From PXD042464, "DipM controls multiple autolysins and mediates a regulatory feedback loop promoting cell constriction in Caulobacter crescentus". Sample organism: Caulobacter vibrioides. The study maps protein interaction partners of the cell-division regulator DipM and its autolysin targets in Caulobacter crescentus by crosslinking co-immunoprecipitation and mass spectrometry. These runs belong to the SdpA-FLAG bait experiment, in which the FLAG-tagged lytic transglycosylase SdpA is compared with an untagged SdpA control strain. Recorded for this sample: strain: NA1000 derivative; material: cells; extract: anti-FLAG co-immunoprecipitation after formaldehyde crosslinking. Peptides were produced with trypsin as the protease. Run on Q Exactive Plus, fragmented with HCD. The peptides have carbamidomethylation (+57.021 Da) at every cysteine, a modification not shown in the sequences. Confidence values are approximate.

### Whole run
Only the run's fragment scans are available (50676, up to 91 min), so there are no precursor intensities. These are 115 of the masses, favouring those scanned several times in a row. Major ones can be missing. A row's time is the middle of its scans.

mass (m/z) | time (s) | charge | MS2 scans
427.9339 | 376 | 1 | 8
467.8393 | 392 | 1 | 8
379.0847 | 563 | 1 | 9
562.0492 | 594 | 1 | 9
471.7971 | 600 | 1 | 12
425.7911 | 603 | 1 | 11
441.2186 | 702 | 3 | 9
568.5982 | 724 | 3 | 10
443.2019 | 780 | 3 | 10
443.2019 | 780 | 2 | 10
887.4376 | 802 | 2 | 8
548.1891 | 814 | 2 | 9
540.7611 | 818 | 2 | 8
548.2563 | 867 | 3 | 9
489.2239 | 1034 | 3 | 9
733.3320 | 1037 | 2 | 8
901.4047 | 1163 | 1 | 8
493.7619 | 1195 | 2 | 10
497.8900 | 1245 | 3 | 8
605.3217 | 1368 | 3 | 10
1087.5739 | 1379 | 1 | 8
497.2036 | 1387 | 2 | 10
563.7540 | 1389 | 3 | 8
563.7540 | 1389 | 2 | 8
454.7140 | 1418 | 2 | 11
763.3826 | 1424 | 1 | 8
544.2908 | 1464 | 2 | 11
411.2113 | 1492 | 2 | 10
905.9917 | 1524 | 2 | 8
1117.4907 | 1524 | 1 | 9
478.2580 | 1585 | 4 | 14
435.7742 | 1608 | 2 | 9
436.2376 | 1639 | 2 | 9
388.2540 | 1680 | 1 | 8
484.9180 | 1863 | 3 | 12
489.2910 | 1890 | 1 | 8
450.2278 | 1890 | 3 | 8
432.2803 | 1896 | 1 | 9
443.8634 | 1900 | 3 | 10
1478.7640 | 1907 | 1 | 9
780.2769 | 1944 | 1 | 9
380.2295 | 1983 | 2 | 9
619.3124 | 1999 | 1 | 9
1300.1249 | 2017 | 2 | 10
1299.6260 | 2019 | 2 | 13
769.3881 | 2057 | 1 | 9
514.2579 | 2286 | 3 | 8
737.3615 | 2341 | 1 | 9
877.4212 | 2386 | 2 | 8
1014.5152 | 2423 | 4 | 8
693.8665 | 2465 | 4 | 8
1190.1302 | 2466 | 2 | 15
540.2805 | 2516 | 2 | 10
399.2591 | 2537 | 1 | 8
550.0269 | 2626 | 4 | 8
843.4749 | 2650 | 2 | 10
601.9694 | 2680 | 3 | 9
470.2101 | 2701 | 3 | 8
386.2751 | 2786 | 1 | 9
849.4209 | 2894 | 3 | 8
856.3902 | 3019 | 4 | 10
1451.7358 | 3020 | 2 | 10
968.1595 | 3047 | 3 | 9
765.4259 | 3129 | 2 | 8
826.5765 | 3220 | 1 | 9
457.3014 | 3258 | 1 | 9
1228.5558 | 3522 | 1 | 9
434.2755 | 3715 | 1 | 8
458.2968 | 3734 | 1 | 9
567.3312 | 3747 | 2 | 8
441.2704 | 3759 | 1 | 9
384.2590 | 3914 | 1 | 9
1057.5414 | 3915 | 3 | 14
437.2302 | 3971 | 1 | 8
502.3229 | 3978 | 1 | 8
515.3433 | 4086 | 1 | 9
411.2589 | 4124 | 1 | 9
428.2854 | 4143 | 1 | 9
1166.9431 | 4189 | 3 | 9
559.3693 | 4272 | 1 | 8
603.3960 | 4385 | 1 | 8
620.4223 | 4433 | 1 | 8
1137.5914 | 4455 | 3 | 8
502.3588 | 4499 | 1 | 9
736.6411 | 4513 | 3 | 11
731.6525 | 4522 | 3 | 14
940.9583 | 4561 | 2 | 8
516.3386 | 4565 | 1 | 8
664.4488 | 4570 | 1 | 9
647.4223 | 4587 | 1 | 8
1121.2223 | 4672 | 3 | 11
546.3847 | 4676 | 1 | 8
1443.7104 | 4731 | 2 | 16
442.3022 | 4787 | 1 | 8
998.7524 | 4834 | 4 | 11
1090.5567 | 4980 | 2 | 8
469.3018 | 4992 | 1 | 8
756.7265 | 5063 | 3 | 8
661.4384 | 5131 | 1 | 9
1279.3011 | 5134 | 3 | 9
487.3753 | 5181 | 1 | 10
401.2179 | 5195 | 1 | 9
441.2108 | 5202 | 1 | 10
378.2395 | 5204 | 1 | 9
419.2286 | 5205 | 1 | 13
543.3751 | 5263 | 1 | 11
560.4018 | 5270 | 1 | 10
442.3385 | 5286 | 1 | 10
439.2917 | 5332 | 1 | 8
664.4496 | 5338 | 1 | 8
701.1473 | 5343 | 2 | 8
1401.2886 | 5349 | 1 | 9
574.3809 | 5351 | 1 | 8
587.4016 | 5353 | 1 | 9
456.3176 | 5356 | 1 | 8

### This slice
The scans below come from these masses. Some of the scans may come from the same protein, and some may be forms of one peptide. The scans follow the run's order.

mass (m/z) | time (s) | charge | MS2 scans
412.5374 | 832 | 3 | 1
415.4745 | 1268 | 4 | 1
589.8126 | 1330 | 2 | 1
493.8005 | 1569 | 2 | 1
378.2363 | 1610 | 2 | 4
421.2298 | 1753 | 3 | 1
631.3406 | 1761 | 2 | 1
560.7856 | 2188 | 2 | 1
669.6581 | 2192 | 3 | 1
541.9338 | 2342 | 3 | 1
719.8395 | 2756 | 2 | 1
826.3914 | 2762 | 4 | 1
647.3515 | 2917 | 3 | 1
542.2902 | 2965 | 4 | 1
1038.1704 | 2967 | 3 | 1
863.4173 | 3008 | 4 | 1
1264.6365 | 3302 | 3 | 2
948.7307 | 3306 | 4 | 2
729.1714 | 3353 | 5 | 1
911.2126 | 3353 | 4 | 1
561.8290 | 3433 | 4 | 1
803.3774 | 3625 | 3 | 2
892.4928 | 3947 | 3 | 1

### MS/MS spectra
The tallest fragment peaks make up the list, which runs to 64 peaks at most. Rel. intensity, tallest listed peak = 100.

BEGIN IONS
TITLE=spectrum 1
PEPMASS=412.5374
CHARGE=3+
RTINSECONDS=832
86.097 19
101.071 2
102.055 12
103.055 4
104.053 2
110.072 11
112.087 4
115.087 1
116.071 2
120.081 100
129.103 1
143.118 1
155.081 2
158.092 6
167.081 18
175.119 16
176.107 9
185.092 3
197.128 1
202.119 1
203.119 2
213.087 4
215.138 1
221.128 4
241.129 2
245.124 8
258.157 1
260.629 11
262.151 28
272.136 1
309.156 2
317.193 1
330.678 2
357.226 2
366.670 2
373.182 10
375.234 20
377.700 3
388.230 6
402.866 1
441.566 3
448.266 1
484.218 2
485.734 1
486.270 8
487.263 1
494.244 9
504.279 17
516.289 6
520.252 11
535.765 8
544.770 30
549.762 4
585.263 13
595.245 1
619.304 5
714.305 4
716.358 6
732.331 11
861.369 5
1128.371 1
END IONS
Matched peaks: 86.10 is immonium L/I, 102.06 is immonium E, 112.09 is immonium R-NH3, 120.08 is immonium F, 158.09 is y1-NH3+, 175.12 is y1+, 185.09 is internal-DP-CO, 213.09 is internal-DP, 221.13 is a2+, 245.12 is y2-NH3+, 258.16 is internal-TR, 260.63 is b4++, 262.15 is y2+, 272.14 is internal-RD, 309.16 is b5++, 357.23 is y3-H2O+, 366.67 is b6++, 373.18 is internal-TRD, 375.23 is y3+, 484.22 is internal-RDPD, 485.73 is y8-NH3++, 486.27 is y4-H2O+, 494.24 is y8++, 504.28 is y4+, 520.25 is b4+, 535.77 is y9-H2O++, 544.77 is y9++, 619.30 is y5+, 716.36 is y6+, 732.33 is b6+, 861.37 is b7+
Top hit: FTRDPDEISR, probability 0.99

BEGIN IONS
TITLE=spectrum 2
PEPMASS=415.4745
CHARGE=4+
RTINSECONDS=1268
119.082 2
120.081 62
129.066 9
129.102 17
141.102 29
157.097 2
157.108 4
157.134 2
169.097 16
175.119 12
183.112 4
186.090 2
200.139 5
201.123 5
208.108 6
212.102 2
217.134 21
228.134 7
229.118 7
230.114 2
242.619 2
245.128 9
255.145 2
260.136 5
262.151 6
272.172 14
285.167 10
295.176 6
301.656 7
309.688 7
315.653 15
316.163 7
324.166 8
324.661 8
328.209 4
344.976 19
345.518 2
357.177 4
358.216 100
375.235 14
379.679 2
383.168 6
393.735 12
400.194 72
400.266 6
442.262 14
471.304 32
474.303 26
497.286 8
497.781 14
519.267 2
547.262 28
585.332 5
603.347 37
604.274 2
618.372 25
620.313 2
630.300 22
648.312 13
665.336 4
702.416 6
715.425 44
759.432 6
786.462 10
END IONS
Matched peaks: 120.08 is immonium F, 141.10 is internal-PA-CO, 157.11 is y1-H2O+, 169.10 is internal-PA, 175.12 is y1+, 200.14 is internal-AK, 212.10 is internal-TQ-H2O, 217.13 is internal-PF-CO, 230.11 is internal-TQ, 245.13 is internal-PF, 255.15 is y2-NH3+, 272.17 is y2+, 285.17 is b2+, 295.18 is y8+++, 309.69 is y5++, 315.65 is b5-H2O++, 316.16 is internal-APF, 324.66 is b5++, 358.22 is y6++, 379.68 is b6-H2O++, 383.17 is b3-NH3+, 393.74 is y7++, 400.19 is b3+, 400.27 is y3+, 442.26 is y8++, 471.30 is y4+, 497.78 is y9-NH3++, 519.27 is a4+, 547.26 is b4+, 618.37 is y5+, 620.31 is a5+, 648.31 is b5+, 715.43 is y6+, 786.46 is y7+
Top hit: RQDFTQPAPFAKPR, probability 0.99

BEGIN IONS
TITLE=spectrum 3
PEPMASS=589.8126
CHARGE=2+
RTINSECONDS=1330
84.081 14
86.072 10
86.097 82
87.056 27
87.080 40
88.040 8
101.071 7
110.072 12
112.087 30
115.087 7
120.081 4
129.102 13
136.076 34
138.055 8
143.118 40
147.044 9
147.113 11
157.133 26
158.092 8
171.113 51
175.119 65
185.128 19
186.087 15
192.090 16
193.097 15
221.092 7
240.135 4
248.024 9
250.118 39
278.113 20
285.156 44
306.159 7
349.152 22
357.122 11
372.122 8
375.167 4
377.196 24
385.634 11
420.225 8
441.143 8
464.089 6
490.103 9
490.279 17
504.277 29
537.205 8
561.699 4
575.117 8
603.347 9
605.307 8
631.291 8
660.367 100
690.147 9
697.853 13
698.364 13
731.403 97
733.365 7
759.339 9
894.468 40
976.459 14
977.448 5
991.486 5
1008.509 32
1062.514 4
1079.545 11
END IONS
Matched peaks: 87.06 is immonium N, 112.09 is immonium R-NH3, 136.08 is immonium Y, 143.12 is a2+, 158.09 is y1-NH3+, 171.11 is b2+, 175.12 is y1+, 186.09 is internal-AN, 250.12 is internal-NY-CO, 278.11 is internal-NY, 285.16 is b3+, 349.15 is internal-ANY, 504.28 is y4+, 603.35 is y5+, 660.37 is y6+, 731.40 is y7+, 894.47 is y8+, 991.49 is y9-NH3+, 1008.51 is y9+, 1062.51 is y10-NH3+, 1079.55 is y10+
Top hit: VANYAGVTVER, probability 0.99

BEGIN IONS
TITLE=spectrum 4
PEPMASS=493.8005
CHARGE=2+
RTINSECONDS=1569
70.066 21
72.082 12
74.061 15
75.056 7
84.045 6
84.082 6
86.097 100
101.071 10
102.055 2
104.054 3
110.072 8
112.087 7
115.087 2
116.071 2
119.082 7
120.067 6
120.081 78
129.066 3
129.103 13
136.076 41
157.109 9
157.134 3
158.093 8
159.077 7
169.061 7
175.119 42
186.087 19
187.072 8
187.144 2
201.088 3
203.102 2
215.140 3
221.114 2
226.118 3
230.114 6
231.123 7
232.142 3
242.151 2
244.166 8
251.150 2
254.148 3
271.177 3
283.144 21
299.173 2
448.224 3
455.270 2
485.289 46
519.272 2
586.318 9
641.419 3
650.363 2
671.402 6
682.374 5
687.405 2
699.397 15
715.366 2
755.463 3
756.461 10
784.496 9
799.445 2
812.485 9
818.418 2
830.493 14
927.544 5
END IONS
Matched peaks: 72.08 is immonium V, 86.10 is immonium L/I, 104.05 is immonium M, 112.09 is immonium R-NH3, 157.11 is y1-H2O+, 158.09 is y1-NH3+, 175.12 is y1+, 242.15 is internal-AVA, 271.18 is y2-NH3+, 299.17 is internal-GAVA, 455.27 is b5+, 485.29 is parent-NH3++, 586.32 is b6+, 671.40 is a7+, 682.37 is b7-NH3+, 699.40 is b7+, 812.49 is b8+, 830.49 is y8+
Top hit: RGAVAMLIR, probability 0.95

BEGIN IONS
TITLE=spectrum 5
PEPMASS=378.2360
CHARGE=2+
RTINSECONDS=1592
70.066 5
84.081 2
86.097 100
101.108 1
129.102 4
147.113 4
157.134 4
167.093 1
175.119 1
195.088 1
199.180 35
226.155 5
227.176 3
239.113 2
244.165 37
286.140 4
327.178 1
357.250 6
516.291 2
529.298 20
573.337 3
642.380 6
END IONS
Matched peaks: 70.07 is immonium P, 84.08 is immonium K-NH3, 86.10 is immonium L/I, 101.11 is immonium K, 129.10 is y1-H2O+, 147.11 is y1+, 199.18 is a2+, 226.16 is y2-H2O+, 227.18 is b2+, 244.17 is y2+, 286.14 is internal-IGD, 357.25 is y3+, 529.30 is y5+, 642.38 is y6+
Top hit: LIGDLPK, probability 0.99

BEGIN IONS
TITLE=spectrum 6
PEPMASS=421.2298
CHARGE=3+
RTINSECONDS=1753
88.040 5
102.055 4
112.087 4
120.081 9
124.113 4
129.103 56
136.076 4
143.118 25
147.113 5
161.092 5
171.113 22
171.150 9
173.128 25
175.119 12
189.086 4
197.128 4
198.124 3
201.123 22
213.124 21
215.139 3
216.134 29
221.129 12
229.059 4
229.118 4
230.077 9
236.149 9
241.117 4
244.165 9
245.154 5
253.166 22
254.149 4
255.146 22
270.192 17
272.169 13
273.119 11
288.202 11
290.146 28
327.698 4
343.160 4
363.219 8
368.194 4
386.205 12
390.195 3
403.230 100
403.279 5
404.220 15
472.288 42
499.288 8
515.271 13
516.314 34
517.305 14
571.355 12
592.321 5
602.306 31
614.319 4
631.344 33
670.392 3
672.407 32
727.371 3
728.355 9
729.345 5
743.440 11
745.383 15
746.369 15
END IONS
Matched peaks: 88.04 is immonium D, 112.09 is immonium R-NH3, 198.12 is b2-H2O+, 216.13 is b2+, 273.12 is y2-NH3+, 290.15 is y2+, 343.16 is internal-IND, 386.21 is b4-H2O+, 403.23 is y3+, 499.29 is b5-H2O+, 515.27 is y9-NH3++, 516.31 is y4+, 614.32 is b6-NH3+, 631.34 is b6+, 727.37 is y6-H2O+, 728.36 is b7-H2O+, 729.35 is b7-NH3+, 745.38 is y6+, 746.37 is b7+
Top hit: SKTSINDLLRD, probability 0.98

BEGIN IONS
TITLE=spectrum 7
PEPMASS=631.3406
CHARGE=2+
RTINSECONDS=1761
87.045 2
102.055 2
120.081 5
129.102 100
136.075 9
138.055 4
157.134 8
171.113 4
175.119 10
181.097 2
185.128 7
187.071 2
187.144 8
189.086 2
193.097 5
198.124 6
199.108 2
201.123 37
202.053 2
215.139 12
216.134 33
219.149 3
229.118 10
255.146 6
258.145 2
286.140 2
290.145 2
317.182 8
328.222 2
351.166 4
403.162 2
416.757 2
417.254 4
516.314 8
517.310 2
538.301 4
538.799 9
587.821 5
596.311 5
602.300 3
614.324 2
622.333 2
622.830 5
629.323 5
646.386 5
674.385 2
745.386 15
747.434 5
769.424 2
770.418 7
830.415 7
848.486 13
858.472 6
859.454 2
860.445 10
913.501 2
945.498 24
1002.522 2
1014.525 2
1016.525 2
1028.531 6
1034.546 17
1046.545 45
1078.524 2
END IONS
The same neutral mass as scan 6, in a different charge state and at about the same time. Shared peaks include scan 6's b2+, y2+, y4+ and y6+.
Matched peaks: 198.12 is b2-H2O+, 199.11 is b2-NH3+, 216.13 is b2+, 290.15 is y2+, 317.18 is b3+, 516.31 is y4+, 587.82 is y10++, 622.33 is parent-H2O++, 622.83 is parent-NH3++, 745.39 is y6+, 858.47 is y7+, 859.45 is b8+, 945.50 is y8+, 1028.53 is y9-H2O+, 1046.55 is y9+
Top hit: SKTSINDLLRD, probability 0.99

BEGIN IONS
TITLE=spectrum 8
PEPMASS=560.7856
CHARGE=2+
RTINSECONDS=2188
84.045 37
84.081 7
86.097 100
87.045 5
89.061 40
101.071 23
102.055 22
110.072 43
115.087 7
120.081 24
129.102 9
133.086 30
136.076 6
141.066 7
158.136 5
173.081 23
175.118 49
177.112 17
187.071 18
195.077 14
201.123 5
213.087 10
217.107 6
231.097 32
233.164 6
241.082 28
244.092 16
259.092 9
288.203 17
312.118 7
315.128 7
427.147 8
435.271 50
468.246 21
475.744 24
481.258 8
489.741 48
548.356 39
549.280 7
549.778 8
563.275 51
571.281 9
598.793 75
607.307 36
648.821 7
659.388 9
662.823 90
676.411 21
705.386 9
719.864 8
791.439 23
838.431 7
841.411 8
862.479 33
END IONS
Matched peaks: 84.05 is immonium E-H2O, 86.10 is immonium L/I, 101.07 is immonium Q, 102.06 is a1+, 120.08 is immonium F, 175.12 is y1+, 231.10 is a2+, 241.08 is b2-H2O+, 259.09 is b2+, 288.20 is y2+, 312.12 is b3-H2O+, 315.13 is internal-ADQ, 427.15 is b4-H2O+, 435.27 is y3+, 548.36 is y4+, 659.39 is y5-NH3+, 676.41 is y5+, 791.44 is y6+, 862.48 is y7+
Top hit: EEADQIFLR, probability 0.99

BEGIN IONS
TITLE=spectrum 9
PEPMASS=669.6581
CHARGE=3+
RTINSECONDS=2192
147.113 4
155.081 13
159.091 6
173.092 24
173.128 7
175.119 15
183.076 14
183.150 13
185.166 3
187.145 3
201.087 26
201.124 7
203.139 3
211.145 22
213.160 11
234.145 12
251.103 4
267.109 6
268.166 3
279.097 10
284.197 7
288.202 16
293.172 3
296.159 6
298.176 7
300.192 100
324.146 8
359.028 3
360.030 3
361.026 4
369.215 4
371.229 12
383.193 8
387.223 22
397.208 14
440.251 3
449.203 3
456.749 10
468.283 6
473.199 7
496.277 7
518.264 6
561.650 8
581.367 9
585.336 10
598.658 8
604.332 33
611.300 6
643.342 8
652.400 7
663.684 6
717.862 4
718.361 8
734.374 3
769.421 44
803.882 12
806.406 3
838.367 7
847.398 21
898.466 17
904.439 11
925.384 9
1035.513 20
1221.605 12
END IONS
Matched peaks: 159.09 is immonium W, 173.09 is a2+, 175.12 is y1+, 183.08 is b2-H2O+, 201.09 is b2+, 288.20 is y2+, 293.17 is y5++, 296.16 is b3-H2O+, 383.19 is b4-H2O+, 518.26 is y9++, 585.34 is y5+, 611.30 is y10++, 717.86 is y12++, 769.42 is y7+, 803.88 is y14++, 847.40 is y15++, 898.47 is y8+, 1035.51 is y9+, 1221.61 is y10+
Top hit: EALSGDNVWHEPSPAEIR, probability 0.99

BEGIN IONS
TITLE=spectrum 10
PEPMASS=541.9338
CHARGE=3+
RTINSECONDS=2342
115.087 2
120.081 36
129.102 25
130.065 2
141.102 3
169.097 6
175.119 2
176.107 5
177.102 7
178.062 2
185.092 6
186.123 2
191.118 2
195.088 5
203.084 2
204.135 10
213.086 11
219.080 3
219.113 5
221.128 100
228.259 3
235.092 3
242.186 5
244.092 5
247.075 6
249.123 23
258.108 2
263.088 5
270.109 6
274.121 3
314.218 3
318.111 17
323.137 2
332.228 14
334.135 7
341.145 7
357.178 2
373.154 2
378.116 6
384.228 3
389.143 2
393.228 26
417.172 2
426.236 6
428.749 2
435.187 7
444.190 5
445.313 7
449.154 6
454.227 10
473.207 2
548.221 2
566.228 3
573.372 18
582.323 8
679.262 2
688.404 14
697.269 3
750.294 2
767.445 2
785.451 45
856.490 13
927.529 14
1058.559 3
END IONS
Matched peaks: 120.08 is immonium F, 129.10 is y1-H2O+, 141.10 is internal-AP-CO, 169.10 is internal-AP, 185.09 is internal-PD-CO, 186.12 is y2-H2O+, 191.12 is internal-FA-CO, 203.08 is internal-MA, 204.14 is y2+, 213.09 is internal-PD, 219.08 is internal-DM-CO, 219.11 is internal-FA, 221.13 is a2+, 235.09 is internal-MM-CO, 242.19 is internal-LK, 244.09 is internal-DGA, 247.08 is internal-DM, 249.12 is b2+, 263.09 is internal-MM, 270.11 is internal-PDG, 274.12 is internal-MAA, 314.22 is y3-H2O+, 318.11 is internal-ADM, 332.23 is y3+, 341.15 is internal-APDG, 357.18 is internal-DGAL, 378.12 is internal-DMM, 384.23 is y8-H2O++, 393.23 is y8++, 417.17 is b4-H2O+, 428.75 is y9++, 435.19 is b4+, 445.31 is y4+, 449.15 is internal-ADMM, 454.23 is internal-PDGAL, 548.22 is b5-H2O+, 566.23 is b5+, 573.37 is y6+, 582.32 is internal-PDGALK, 679.26 is b6-H2O+, 688.40 is y7+, 697.27 is b6+, 750.29 is b7-H2O+, 767.45 is y8-H2O+, 785.45 is y8+, 856.49 is y9+, 927.53 is y10+, 1058.56 is y11+
Top hit: TFADMMAAPDGALKGK, probability 0.99

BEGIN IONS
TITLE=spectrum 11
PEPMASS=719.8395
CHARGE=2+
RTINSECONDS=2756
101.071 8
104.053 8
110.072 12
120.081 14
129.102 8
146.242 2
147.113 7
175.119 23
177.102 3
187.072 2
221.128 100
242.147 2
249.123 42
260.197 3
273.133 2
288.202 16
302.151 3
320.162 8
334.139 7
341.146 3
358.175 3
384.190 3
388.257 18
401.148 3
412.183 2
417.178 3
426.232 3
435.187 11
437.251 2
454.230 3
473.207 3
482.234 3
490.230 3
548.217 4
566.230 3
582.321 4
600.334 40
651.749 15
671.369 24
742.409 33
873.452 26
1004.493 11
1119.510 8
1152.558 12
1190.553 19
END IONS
Against scan 10, the neutral mass is about 185.12 Da lighter. Shared peaks include scan 10's b2+, b4+ and b5+. Shifted by that mass: scan 10's y3+ to 147.11 (y1+ here), y4+ to 260.20 (y2+ here), y6+ to 388.26 (y4+ here), y8+ to 600.33 (y6+ here), y9+ to 671.37 (y7+ here).
Matched peaks: 104.05 is immonium M, 120.08 is immonium F, 129.10 is y1-H2O+, 147.11 is y1+, 187.07 is internal-AD, 221.13 is a2+, 249.12 is b2+, 260.20 is y2+, 302.15 is b3-H2O+, 320.16 is b3+, 334.14 is internal-FAD, 341.15 is internal-APDG, 388.26 is y4+, 417.18 is b4-H2O+, 435.19 is b4+, 454.23 is internal-PDGAL, 548.22 is b5-H2O+, 566.23 is b5+, 582.32 is y6-H2O+, 600.33 is y6+, 671.37 is y7+, 742.41 is y8+, 873.45 is y9+, 1004.49 is y10+, 1119.51 is y11+, 1190.55 is y12+
Top hit: TFADMMAAPDGALK, probability 0.99

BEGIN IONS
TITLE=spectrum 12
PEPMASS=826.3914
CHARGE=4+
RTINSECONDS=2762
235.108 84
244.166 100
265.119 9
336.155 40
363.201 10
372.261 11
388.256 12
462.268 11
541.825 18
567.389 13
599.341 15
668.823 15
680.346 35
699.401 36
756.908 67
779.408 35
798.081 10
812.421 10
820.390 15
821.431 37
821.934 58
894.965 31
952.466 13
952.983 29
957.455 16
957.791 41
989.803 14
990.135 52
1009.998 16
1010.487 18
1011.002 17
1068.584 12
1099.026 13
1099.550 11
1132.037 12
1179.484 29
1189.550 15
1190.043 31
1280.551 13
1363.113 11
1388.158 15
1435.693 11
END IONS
Matched peaks: 235.11 is b2+, 244.17 is y2+, 265.12 is internal-YT, 336.16 is b3+, 363.20 is internal-PPPA, 372.26 is y3+, 462.27 is internal-PPPAV, 541.83 is y10++, 599.34 is y11++, 680.35 is b7-H2O+, 699.40 is y13++, 756.91 is y14++, 779.41 is b8-H2O+, 812.42 is y15-H2O++, 821.43 is y15++, 821.93 is y15++ 13C, 894.97 is y16++, 952.47 is y17++, 957.46 is y26+++, 957.79 is y26+++ 13C, 989.80 is y27+++, 1010.00 is y18++, 1132.04 is y20++, 1189.55 is y21++, 1190.04 is y21++ 13C, 1435.69 is y26++
Top hit: AYTPPPAVQDDEDDFEDSLDARPMAIAKPK, probability 0.99

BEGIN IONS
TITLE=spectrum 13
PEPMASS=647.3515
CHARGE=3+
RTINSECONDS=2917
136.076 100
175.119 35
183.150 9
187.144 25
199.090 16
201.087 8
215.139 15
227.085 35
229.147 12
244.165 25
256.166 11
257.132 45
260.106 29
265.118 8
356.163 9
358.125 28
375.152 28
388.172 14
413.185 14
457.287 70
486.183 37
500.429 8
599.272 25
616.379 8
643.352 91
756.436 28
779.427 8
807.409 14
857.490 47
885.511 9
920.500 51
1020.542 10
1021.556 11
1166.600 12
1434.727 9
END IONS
Matched peaks: 136.08 is immonium Y, 175.12 is y1+, 187.14 is internal-TI-CO, 215.14 is internal-TI, 229.15 is y4++, 256.17 is b3+, 265.12 is internal-YT, 457.29 is y4+, 643.35 is y6+, 756.44 is y7+, 807.41 is b7+, 857.49 is y8+, 920.50 is b8+, 1020.54 is y9+, 1166.60 is b10-H2O+, 1434.73 is y12+
Top hit: AAIIHDWLYTIGEPGKR, probability 0.99

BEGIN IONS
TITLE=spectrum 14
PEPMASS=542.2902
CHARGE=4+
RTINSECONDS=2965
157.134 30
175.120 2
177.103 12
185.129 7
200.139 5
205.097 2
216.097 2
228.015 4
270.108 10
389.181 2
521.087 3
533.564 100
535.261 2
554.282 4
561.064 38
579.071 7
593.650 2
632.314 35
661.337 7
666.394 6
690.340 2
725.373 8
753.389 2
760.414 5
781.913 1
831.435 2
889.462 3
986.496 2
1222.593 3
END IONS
Matched peaks: 157.13 is a2+, 175.12 is y1+, 185.13 is b2+, 535.26 is y4+, 554.28 is y9++, 632.31 is y5+, 661.34 is y11++, 725.37 is y12++, 760.41 is y6+, 781.91 is y13++, 831.44 is y7+, 889.46 is y15++, 1222.59 is y10+
Top hit: ALGFTNIKVDEFAKPSWSR, probability 0.99

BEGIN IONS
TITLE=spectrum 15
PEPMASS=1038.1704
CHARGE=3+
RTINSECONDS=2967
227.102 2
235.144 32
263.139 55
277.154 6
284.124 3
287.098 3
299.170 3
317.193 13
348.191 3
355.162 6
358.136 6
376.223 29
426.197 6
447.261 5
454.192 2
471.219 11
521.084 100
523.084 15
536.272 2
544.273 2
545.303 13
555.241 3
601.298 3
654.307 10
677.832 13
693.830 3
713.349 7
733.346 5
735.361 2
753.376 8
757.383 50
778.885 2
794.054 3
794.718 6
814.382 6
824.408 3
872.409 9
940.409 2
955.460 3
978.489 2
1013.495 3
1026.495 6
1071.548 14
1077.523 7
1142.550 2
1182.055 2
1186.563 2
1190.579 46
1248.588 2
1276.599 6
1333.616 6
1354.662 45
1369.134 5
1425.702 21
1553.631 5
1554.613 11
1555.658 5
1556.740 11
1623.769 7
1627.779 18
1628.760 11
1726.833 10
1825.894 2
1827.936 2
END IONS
Matched peaks: 227.10 is internal-PE, 235.14 is a2+, 263.14 is b2+, 277.15 is internal-YL, 284.12 is internal-PEG, 287.10 is internal-NGD, 299.17 is internal-LAN, 317.19 is y3+, 348.19 is internal-YLA, 355.16 is internal-PEGA, 358.14 is internal-ANGD, 376.22 is b3+, 426.20 is internal-PEGAA, 447.26 is b4+, 536.27 is y10++, 544.27 is b5-NH3+, 545.30 is y5+, 555.24 is internal-PEGAAE, 601.30 is b6-NH3+, 677.83 is y13++, 713.35 is y14++, 733.35 is b7+, 757.38 is y7+, 778.89 is y15++, 814.38 is y16++, 872.41 is y8+, 1013.50 is y20++, 1071.55 is y10+, 1077.52 is y22++, 1182.06 is y24-NH3++, 1186.56 is y11+, 1190.58 is y24++, 1276.60 is y26++, 1333.62 is y27++, 1354.66 is y13+, 1369.13 is y28++, 1425.70 is y14+, 1556.74 is b16+, 1627.78 is y16+, 1726.83 is y17+, 1825.89 is y18+
Top hit: VYLANGDPEGAAEVVAMAPADAKDPDLDAAR, probability 0.99

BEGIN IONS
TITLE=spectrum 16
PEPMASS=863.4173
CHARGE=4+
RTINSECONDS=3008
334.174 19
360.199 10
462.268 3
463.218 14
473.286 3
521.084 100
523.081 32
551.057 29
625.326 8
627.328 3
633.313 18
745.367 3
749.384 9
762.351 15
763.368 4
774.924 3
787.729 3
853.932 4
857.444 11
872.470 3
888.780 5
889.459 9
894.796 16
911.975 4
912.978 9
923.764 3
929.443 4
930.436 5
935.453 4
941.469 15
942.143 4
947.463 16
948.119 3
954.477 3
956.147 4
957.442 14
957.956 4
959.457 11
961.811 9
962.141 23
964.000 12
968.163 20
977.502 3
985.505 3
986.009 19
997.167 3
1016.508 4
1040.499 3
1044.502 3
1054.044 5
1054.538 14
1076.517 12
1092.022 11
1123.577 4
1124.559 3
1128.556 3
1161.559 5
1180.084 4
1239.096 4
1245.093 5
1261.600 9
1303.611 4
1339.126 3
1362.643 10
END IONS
Matched peaks: 334.17 is b3+, 360.20 is y4+, 463.22 is b4+, 473.29 is y5+, 633.31 is y6+, 762.35 is y7+, 935.45 is y27+++, 1076.52 is y10+, 1092.02 is y21++, 1245.09 is b24++, 1261.60 is y12+, 1362.64 is y13+
Top hit: SFVEIAQAEGVHPGGVHLEMTGQNVTECLGGAR, probability 0.90

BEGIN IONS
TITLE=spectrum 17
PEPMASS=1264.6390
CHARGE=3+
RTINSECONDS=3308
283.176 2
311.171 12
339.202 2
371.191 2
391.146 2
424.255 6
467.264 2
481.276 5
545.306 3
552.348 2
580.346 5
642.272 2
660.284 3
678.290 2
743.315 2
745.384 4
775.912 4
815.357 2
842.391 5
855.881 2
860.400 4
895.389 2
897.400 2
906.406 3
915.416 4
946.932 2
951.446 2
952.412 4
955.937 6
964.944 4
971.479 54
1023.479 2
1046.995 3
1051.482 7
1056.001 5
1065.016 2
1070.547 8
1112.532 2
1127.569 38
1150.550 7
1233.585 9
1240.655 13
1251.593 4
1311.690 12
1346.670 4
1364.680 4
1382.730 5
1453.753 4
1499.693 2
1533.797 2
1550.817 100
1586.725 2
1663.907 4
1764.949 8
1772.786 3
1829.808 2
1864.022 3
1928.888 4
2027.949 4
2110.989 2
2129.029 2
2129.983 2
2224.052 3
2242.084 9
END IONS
Matched peaks: 311.17 is internal-PAAA, 371.19 is b4-H2O+, 391.15 is internal-STSD, 424.26 is internal-PAAAI, 481.28 is internal-PAAAIG, 545.31 is y4+, 660.28 is b7-H2O+, 678.29 is b7+, 745.38 is y6+, 775.91 is y15++, 860.40 is b9-H2O+, 906.41 is b20-H2O++, 915.42 is b20++, 955.94 is b21-H2O++, 964.94 is b21++, 971.48 is y8+, 1056.00 is b23-H2O++, 1065.02 is b23++, 1070.55 is y9+, 1112.53 is b11+, 1127.57 is y10+, 1240.66 is y11+, 1311.69 is y12+, 1382.73 is y13+, 1453.75 is y14+, 1499.69 is b16+, 1533.80 is y15-NH3+, 1550.82 is y15+, 1586.73 is b17+, 1663.91 is y16+, 1764.95 is y17+, 1772.79 is b19+, 1829.81 is b20+, 1864.02 is y18+, 1928.89 is b21+, 2027.95 is b22+, 2110.99 is b23-H2O+, 2129.03 is b23+, 2224.05 is b24-H2O+, 2242.08 is b24+
Top hit: SISTSDSTVPHTGGTASGEGVVTIPAAAIGVPEAEQLER, probability 0.99

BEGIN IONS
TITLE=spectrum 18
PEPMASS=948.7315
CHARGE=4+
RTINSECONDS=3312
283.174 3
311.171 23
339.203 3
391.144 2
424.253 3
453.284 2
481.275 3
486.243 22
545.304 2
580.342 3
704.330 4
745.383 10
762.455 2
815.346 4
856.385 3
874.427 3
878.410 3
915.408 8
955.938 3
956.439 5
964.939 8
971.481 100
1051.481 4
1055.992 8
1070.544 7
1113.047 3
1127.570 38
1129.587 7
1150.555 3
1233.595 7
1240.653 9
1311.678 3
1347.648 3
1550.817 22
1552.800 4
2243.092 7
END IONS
Same neutral mass as scan 17, in a different charge state and at about the same time. Recurring here: that scan's b21++, y4+, y6+, y8+, y9+, y10+, y11+ and y15+.
Matched peaks: 311.17 is internal-PAAA, 391.14 is internal-STSD, 424.25 is internal-PAAAI, 481.28 is internal-PAAAIG, 486.24 is y8++, 545.30 is y4+, 745.38 is y6+, 874.43 is y7+, 878.41 is b9+, 915.41 is b20++, 955.94 is b21-H2O++, 956.44 is b21-H2O++ 13C, 964.94 is b21++, 971.48 is y8+, 1055.99 is b23-H2O++, 1070.54 is y9+, 1127.57 is y10+, 1240.65 is y11+, 1550.82 is y15+
Top hit: SISTSDSTVPHTGGTASGEGVVTIPAAAIGVPEAEQLER, probability 0.90

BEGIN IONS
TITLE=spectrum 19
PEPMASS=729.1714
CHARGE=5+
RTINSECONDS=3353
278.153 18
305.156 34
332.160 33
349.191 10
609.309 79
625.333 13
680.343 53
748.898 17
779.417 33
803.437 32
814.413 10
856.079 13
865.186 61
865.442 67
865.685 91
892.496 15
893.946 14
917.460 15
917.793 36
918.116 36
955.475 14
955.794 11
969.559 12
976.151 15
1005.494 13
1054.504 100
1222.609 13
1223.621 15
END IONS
Matched peaks: 278.15 is y2+, 305.16 is y5++, 332.16 is y3-NH3+, 349.19 is y3+, 609.31 is y5+, 680.34 is y6+, 779.42 is y7+, 892.50 is y8+, 917.46 is b25+++, 917.79 is b25+++ 13C, 1054.50 is y19++, 1223.62 is b22-NH3++
Top hit: ALGFTNIKVDEFAKPSWSRGEESAELVAPYAMK, probability 0.60

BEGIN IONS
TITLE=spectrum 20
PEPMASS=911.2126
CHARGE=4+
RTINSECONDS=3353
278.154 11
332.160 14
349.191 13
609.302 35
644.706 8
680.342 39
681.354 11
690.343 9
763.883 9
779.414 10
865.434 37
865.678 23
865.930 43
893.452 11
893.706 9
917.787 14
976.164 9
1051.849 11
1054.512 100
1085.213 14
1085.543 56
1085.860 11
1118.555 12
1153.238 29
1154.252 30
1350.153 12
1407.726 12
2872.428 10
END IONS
Matched peaks: 278.15 is y2+, 332.16 is y3-NH3+, 349.19 is y3+, 609.30 is y5+, 680.34 is y6+, 779.41 is y7+, 893.45 is y32++++, 893.71 is y32++++ 13C, 1054.51 is y19++, 1085.21 is y29+++, 1118.56 is y20++, 1153.24 is y31+++
Top hit: ALGFTNIKVDEFAKPSWSRGEESAELVAPYAMK, probability 0.90

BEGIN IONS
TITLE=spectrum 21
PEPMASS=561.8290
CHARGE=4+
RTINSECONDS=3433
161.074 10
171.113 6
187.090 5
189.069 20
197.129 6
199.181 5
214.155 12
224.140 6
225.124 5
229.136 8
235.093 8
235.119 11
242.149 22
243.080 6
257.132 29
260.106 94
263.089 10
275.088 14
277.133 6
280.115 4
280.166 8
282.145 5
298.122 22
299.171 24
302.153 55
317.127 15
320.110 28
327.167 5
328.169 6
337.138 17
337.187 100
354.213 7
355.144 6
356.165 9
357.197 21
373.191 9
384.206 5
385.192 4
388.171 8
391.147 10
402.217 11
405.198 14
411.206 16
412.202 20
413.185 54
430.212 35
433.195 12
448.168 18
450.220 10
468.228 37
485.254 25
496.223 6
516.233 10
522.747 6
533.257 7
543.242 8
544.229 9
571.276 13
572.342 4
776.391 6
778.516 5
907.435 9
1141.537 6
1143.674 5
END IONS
Matched peaks: 199.18 is a2+, 522.75 is y10++, 571.28 is y11++, 776.39 is y8+, 778.52 is b7+, 907.44 is y9+, 1141.54 is y11+
Top hit: LLKLPNVVLLPHMGSATVEGR, probability 0.90

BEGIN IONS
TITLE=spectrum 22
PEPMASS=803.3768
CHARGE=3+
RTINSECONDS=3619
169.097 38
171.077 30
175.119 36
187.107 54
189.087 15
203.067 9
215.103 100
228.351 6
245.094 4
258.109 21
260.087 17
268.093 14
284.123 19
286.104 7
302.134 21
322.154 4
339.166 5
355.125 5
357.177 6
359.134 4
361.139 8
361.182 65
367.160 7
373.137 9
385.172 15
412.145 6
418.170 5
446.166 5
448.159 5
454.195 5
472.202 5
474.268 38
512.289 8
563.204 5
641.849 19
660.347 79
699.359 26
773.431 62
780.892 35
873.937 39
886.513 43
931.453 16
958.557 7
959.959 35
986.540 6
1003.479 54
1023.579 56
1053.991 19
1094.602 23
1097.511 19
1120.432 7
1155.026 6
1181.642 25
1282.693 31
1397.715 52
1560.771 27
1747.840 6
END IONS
Matched peaks: 171.08 is internal-ST-H2O, 175.12 is y1+, 187.11 is a2+, 189.09 is internal-ST, 203.07 is internal-DS, 215.10 is b2+, 260.09 is internal-SGD, 284.12 is b3-H2O+, 302.13 is b3+, 359.13 is internal-GDW, 361.18 is y3+, 385.17 is b4-H2O+, 446.17 is internal-SGDW, 472.20 is b5-H2O+, 474.27 is y4+, 512.29 is y8++, 641.85 is y11++, 660.35 is y5+, 699.36 is y12++, 773.43 is y6+, 780.89 is y13++, 873.94 is y14++, 886.51 is y7+, 931.45 is y15++, 959.96 is y16++, 1003.48 is y17++, 1023.58 is y8+, 1053.99 is y18++, 1094.60 is y9+, 1097.51 is y19++, 1155.03 is y20++, 1181.64 is y10+, 1282.69 is y11+, 1397.72 is y12+, 1560.77 is y13+
Top hit: VDSTSGDWYDTSAHLLWIGER, probability 0.99

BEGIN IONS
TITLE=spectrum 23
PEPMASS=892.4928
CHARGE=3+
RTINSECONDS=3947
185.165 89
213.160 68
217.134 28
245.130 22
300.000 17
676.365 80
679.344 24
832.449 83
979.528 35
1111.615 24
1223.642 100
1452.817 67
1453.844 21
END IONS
Matched peaks: 185.17 is a2+, 213.16 is b2+, 217.13 is internal-PF-CO, 245.13 is internal-PF, 676.37 is y8+, 832.45 is y10+, 979.53 is y11+, 1111.62 is b11+, 1223.64 is y13+, 1452.82 is b14+
Top hit: VILSTTKPGDVILDPFFGVGTTGAAAK, probability 0.60

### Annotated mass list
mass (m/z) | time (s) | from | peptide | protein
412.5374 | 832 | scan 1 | FTRDPDEISR | HATPase superfamily protein (A0A0H3C7A1)
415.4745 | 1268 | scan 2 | RQDFTQPAPFAKPR | DUF1353 domain-containing protein (A0A0H3C324)
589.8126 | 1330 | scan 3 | VANYAGVTVER | Ferrous iron transport protein B (A0A0H3C5G5)
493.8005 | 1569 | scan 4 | RGAVAMLIR | Carboxypeptidase Q (A0A0H3CB13)
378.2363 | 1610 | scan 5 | LIGDLPK | Carboxypeptidase Q (A0A0H3CB13)
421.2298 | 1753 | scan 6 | SKTSINDLLRD | dapD
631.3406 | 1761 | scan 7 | SKTSINDLLRD | dapD
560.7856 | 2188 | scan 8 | EEADQIFLR | DUF1353 domain-containing protein (A0A0H3C324)
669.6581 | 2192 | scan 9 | EALSGDNVWHEPSPAEIR | Ferrous iron transport protein B (A0A0H3C5G5)
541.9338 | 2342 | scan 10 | TFADMMAAPDGALKGK | Carboxypeptidase Q (A0A0H3CB13)
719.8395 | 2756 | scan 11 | TFADMMAAPDGALK | Carboxypeptidase Q (A0A0H3CB13)
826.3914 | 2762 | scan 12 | AYTPPPAVQDDEDDFEDSLDARPMAIAKPK | ftsK
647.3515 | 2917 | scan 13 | AAIIHDWLYTIGEPGKR | DUF1353 domain-containing protein (A0A0H3C324)
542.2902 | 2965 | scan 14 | ALGFTNIKVDEFAKPSWSR | Carboxypeptidase Q (A0A0H3CB13)
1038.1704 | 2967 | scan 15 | VYLANGDPEGAAEVVAMAPADAKDPDLDAAR | Thioredoxin (A0A0H3C5Z7)
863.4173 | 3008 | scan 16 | SFVEIAQAEGVHPGGVHLEMTGQNVTECLGGAR | Phospho-2-dehydro-3-deoxyheptonate aldolase (A0A0H3CBY3)
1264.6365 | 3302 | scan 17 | SISTSDSTVPHTGGTASGEGVVTIPAAAIGVPEAEQLER | Carboxypeptidase Q (A0A0H3CB13)
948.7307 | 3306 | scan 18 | SISTSDSTVPHTGGTASGEGVVTIPAAAIGVPEAEQLER | Carboxypeptidase Q (A0A0H3CB13)
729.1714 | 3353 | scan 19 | ALGFTNIKVDEFAKPSWSRGEESAELVAPYAMK (uncertain) | Carboxypeptidase Q (A0A0H3CB13), if the peptide is right
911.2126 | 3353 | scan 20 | ALGFTNIKVDEFAKPSWSRGEESAELVAPYAMK | Carboxypeptidase Q (A0A0H3CB13)
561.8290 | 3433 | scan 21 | LLKLPNVVLLPHMGSATVEGR | Gluconate 2-dehydrogenase/glyoxylate reductase/hydroxypyruvate reductase (A0A0H3CE75)
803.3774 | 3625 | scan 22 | VDSTSGDWYDTSAHLLWIGER | Phospho-2-dehydro-3-deoxyheptonate aldolase (A0A0H3CBY3)
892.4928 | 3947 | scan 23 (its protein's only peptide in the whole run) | VILSTTKPGDVILDPFFGVGTTGAAAK (uncertain) | ccrMIM, if the peptide is right (rests on one peptide)

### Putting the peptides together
- Scans 2, 8 and 13: 3 peptides of DUF1353 domain-containing protein (CCNA_00218, A0A0H3C324). These scans cover residues 111-136 and 176-189 of its 248 residues.
- Scans 3 and 9: 2 peptides of Ferrous iron transport protein B (CCNA_00749, A0A0H3C5G5). These scans cover residues 42-52 and 184-201 of its 631 residues.
- Scans 4, 5, 10, 11, 14, 17, 18 and 20: 7 peptides of Carboxypeptidase Q (CCNA_02627, A0A0H3CB13). These scans cover residues 76-108, 134-149, 183-230 and 302-308 of its 467 residues. Scan 19 may belong here too.
- Scans 16 and 22: 2 peptides of Phospho-2-dehydro-3-deoxyheptonate aldolase (CCNA_02385, A0A0H3CBY3). These scans cover residues 250-270 and 379-411 of its 459 residues.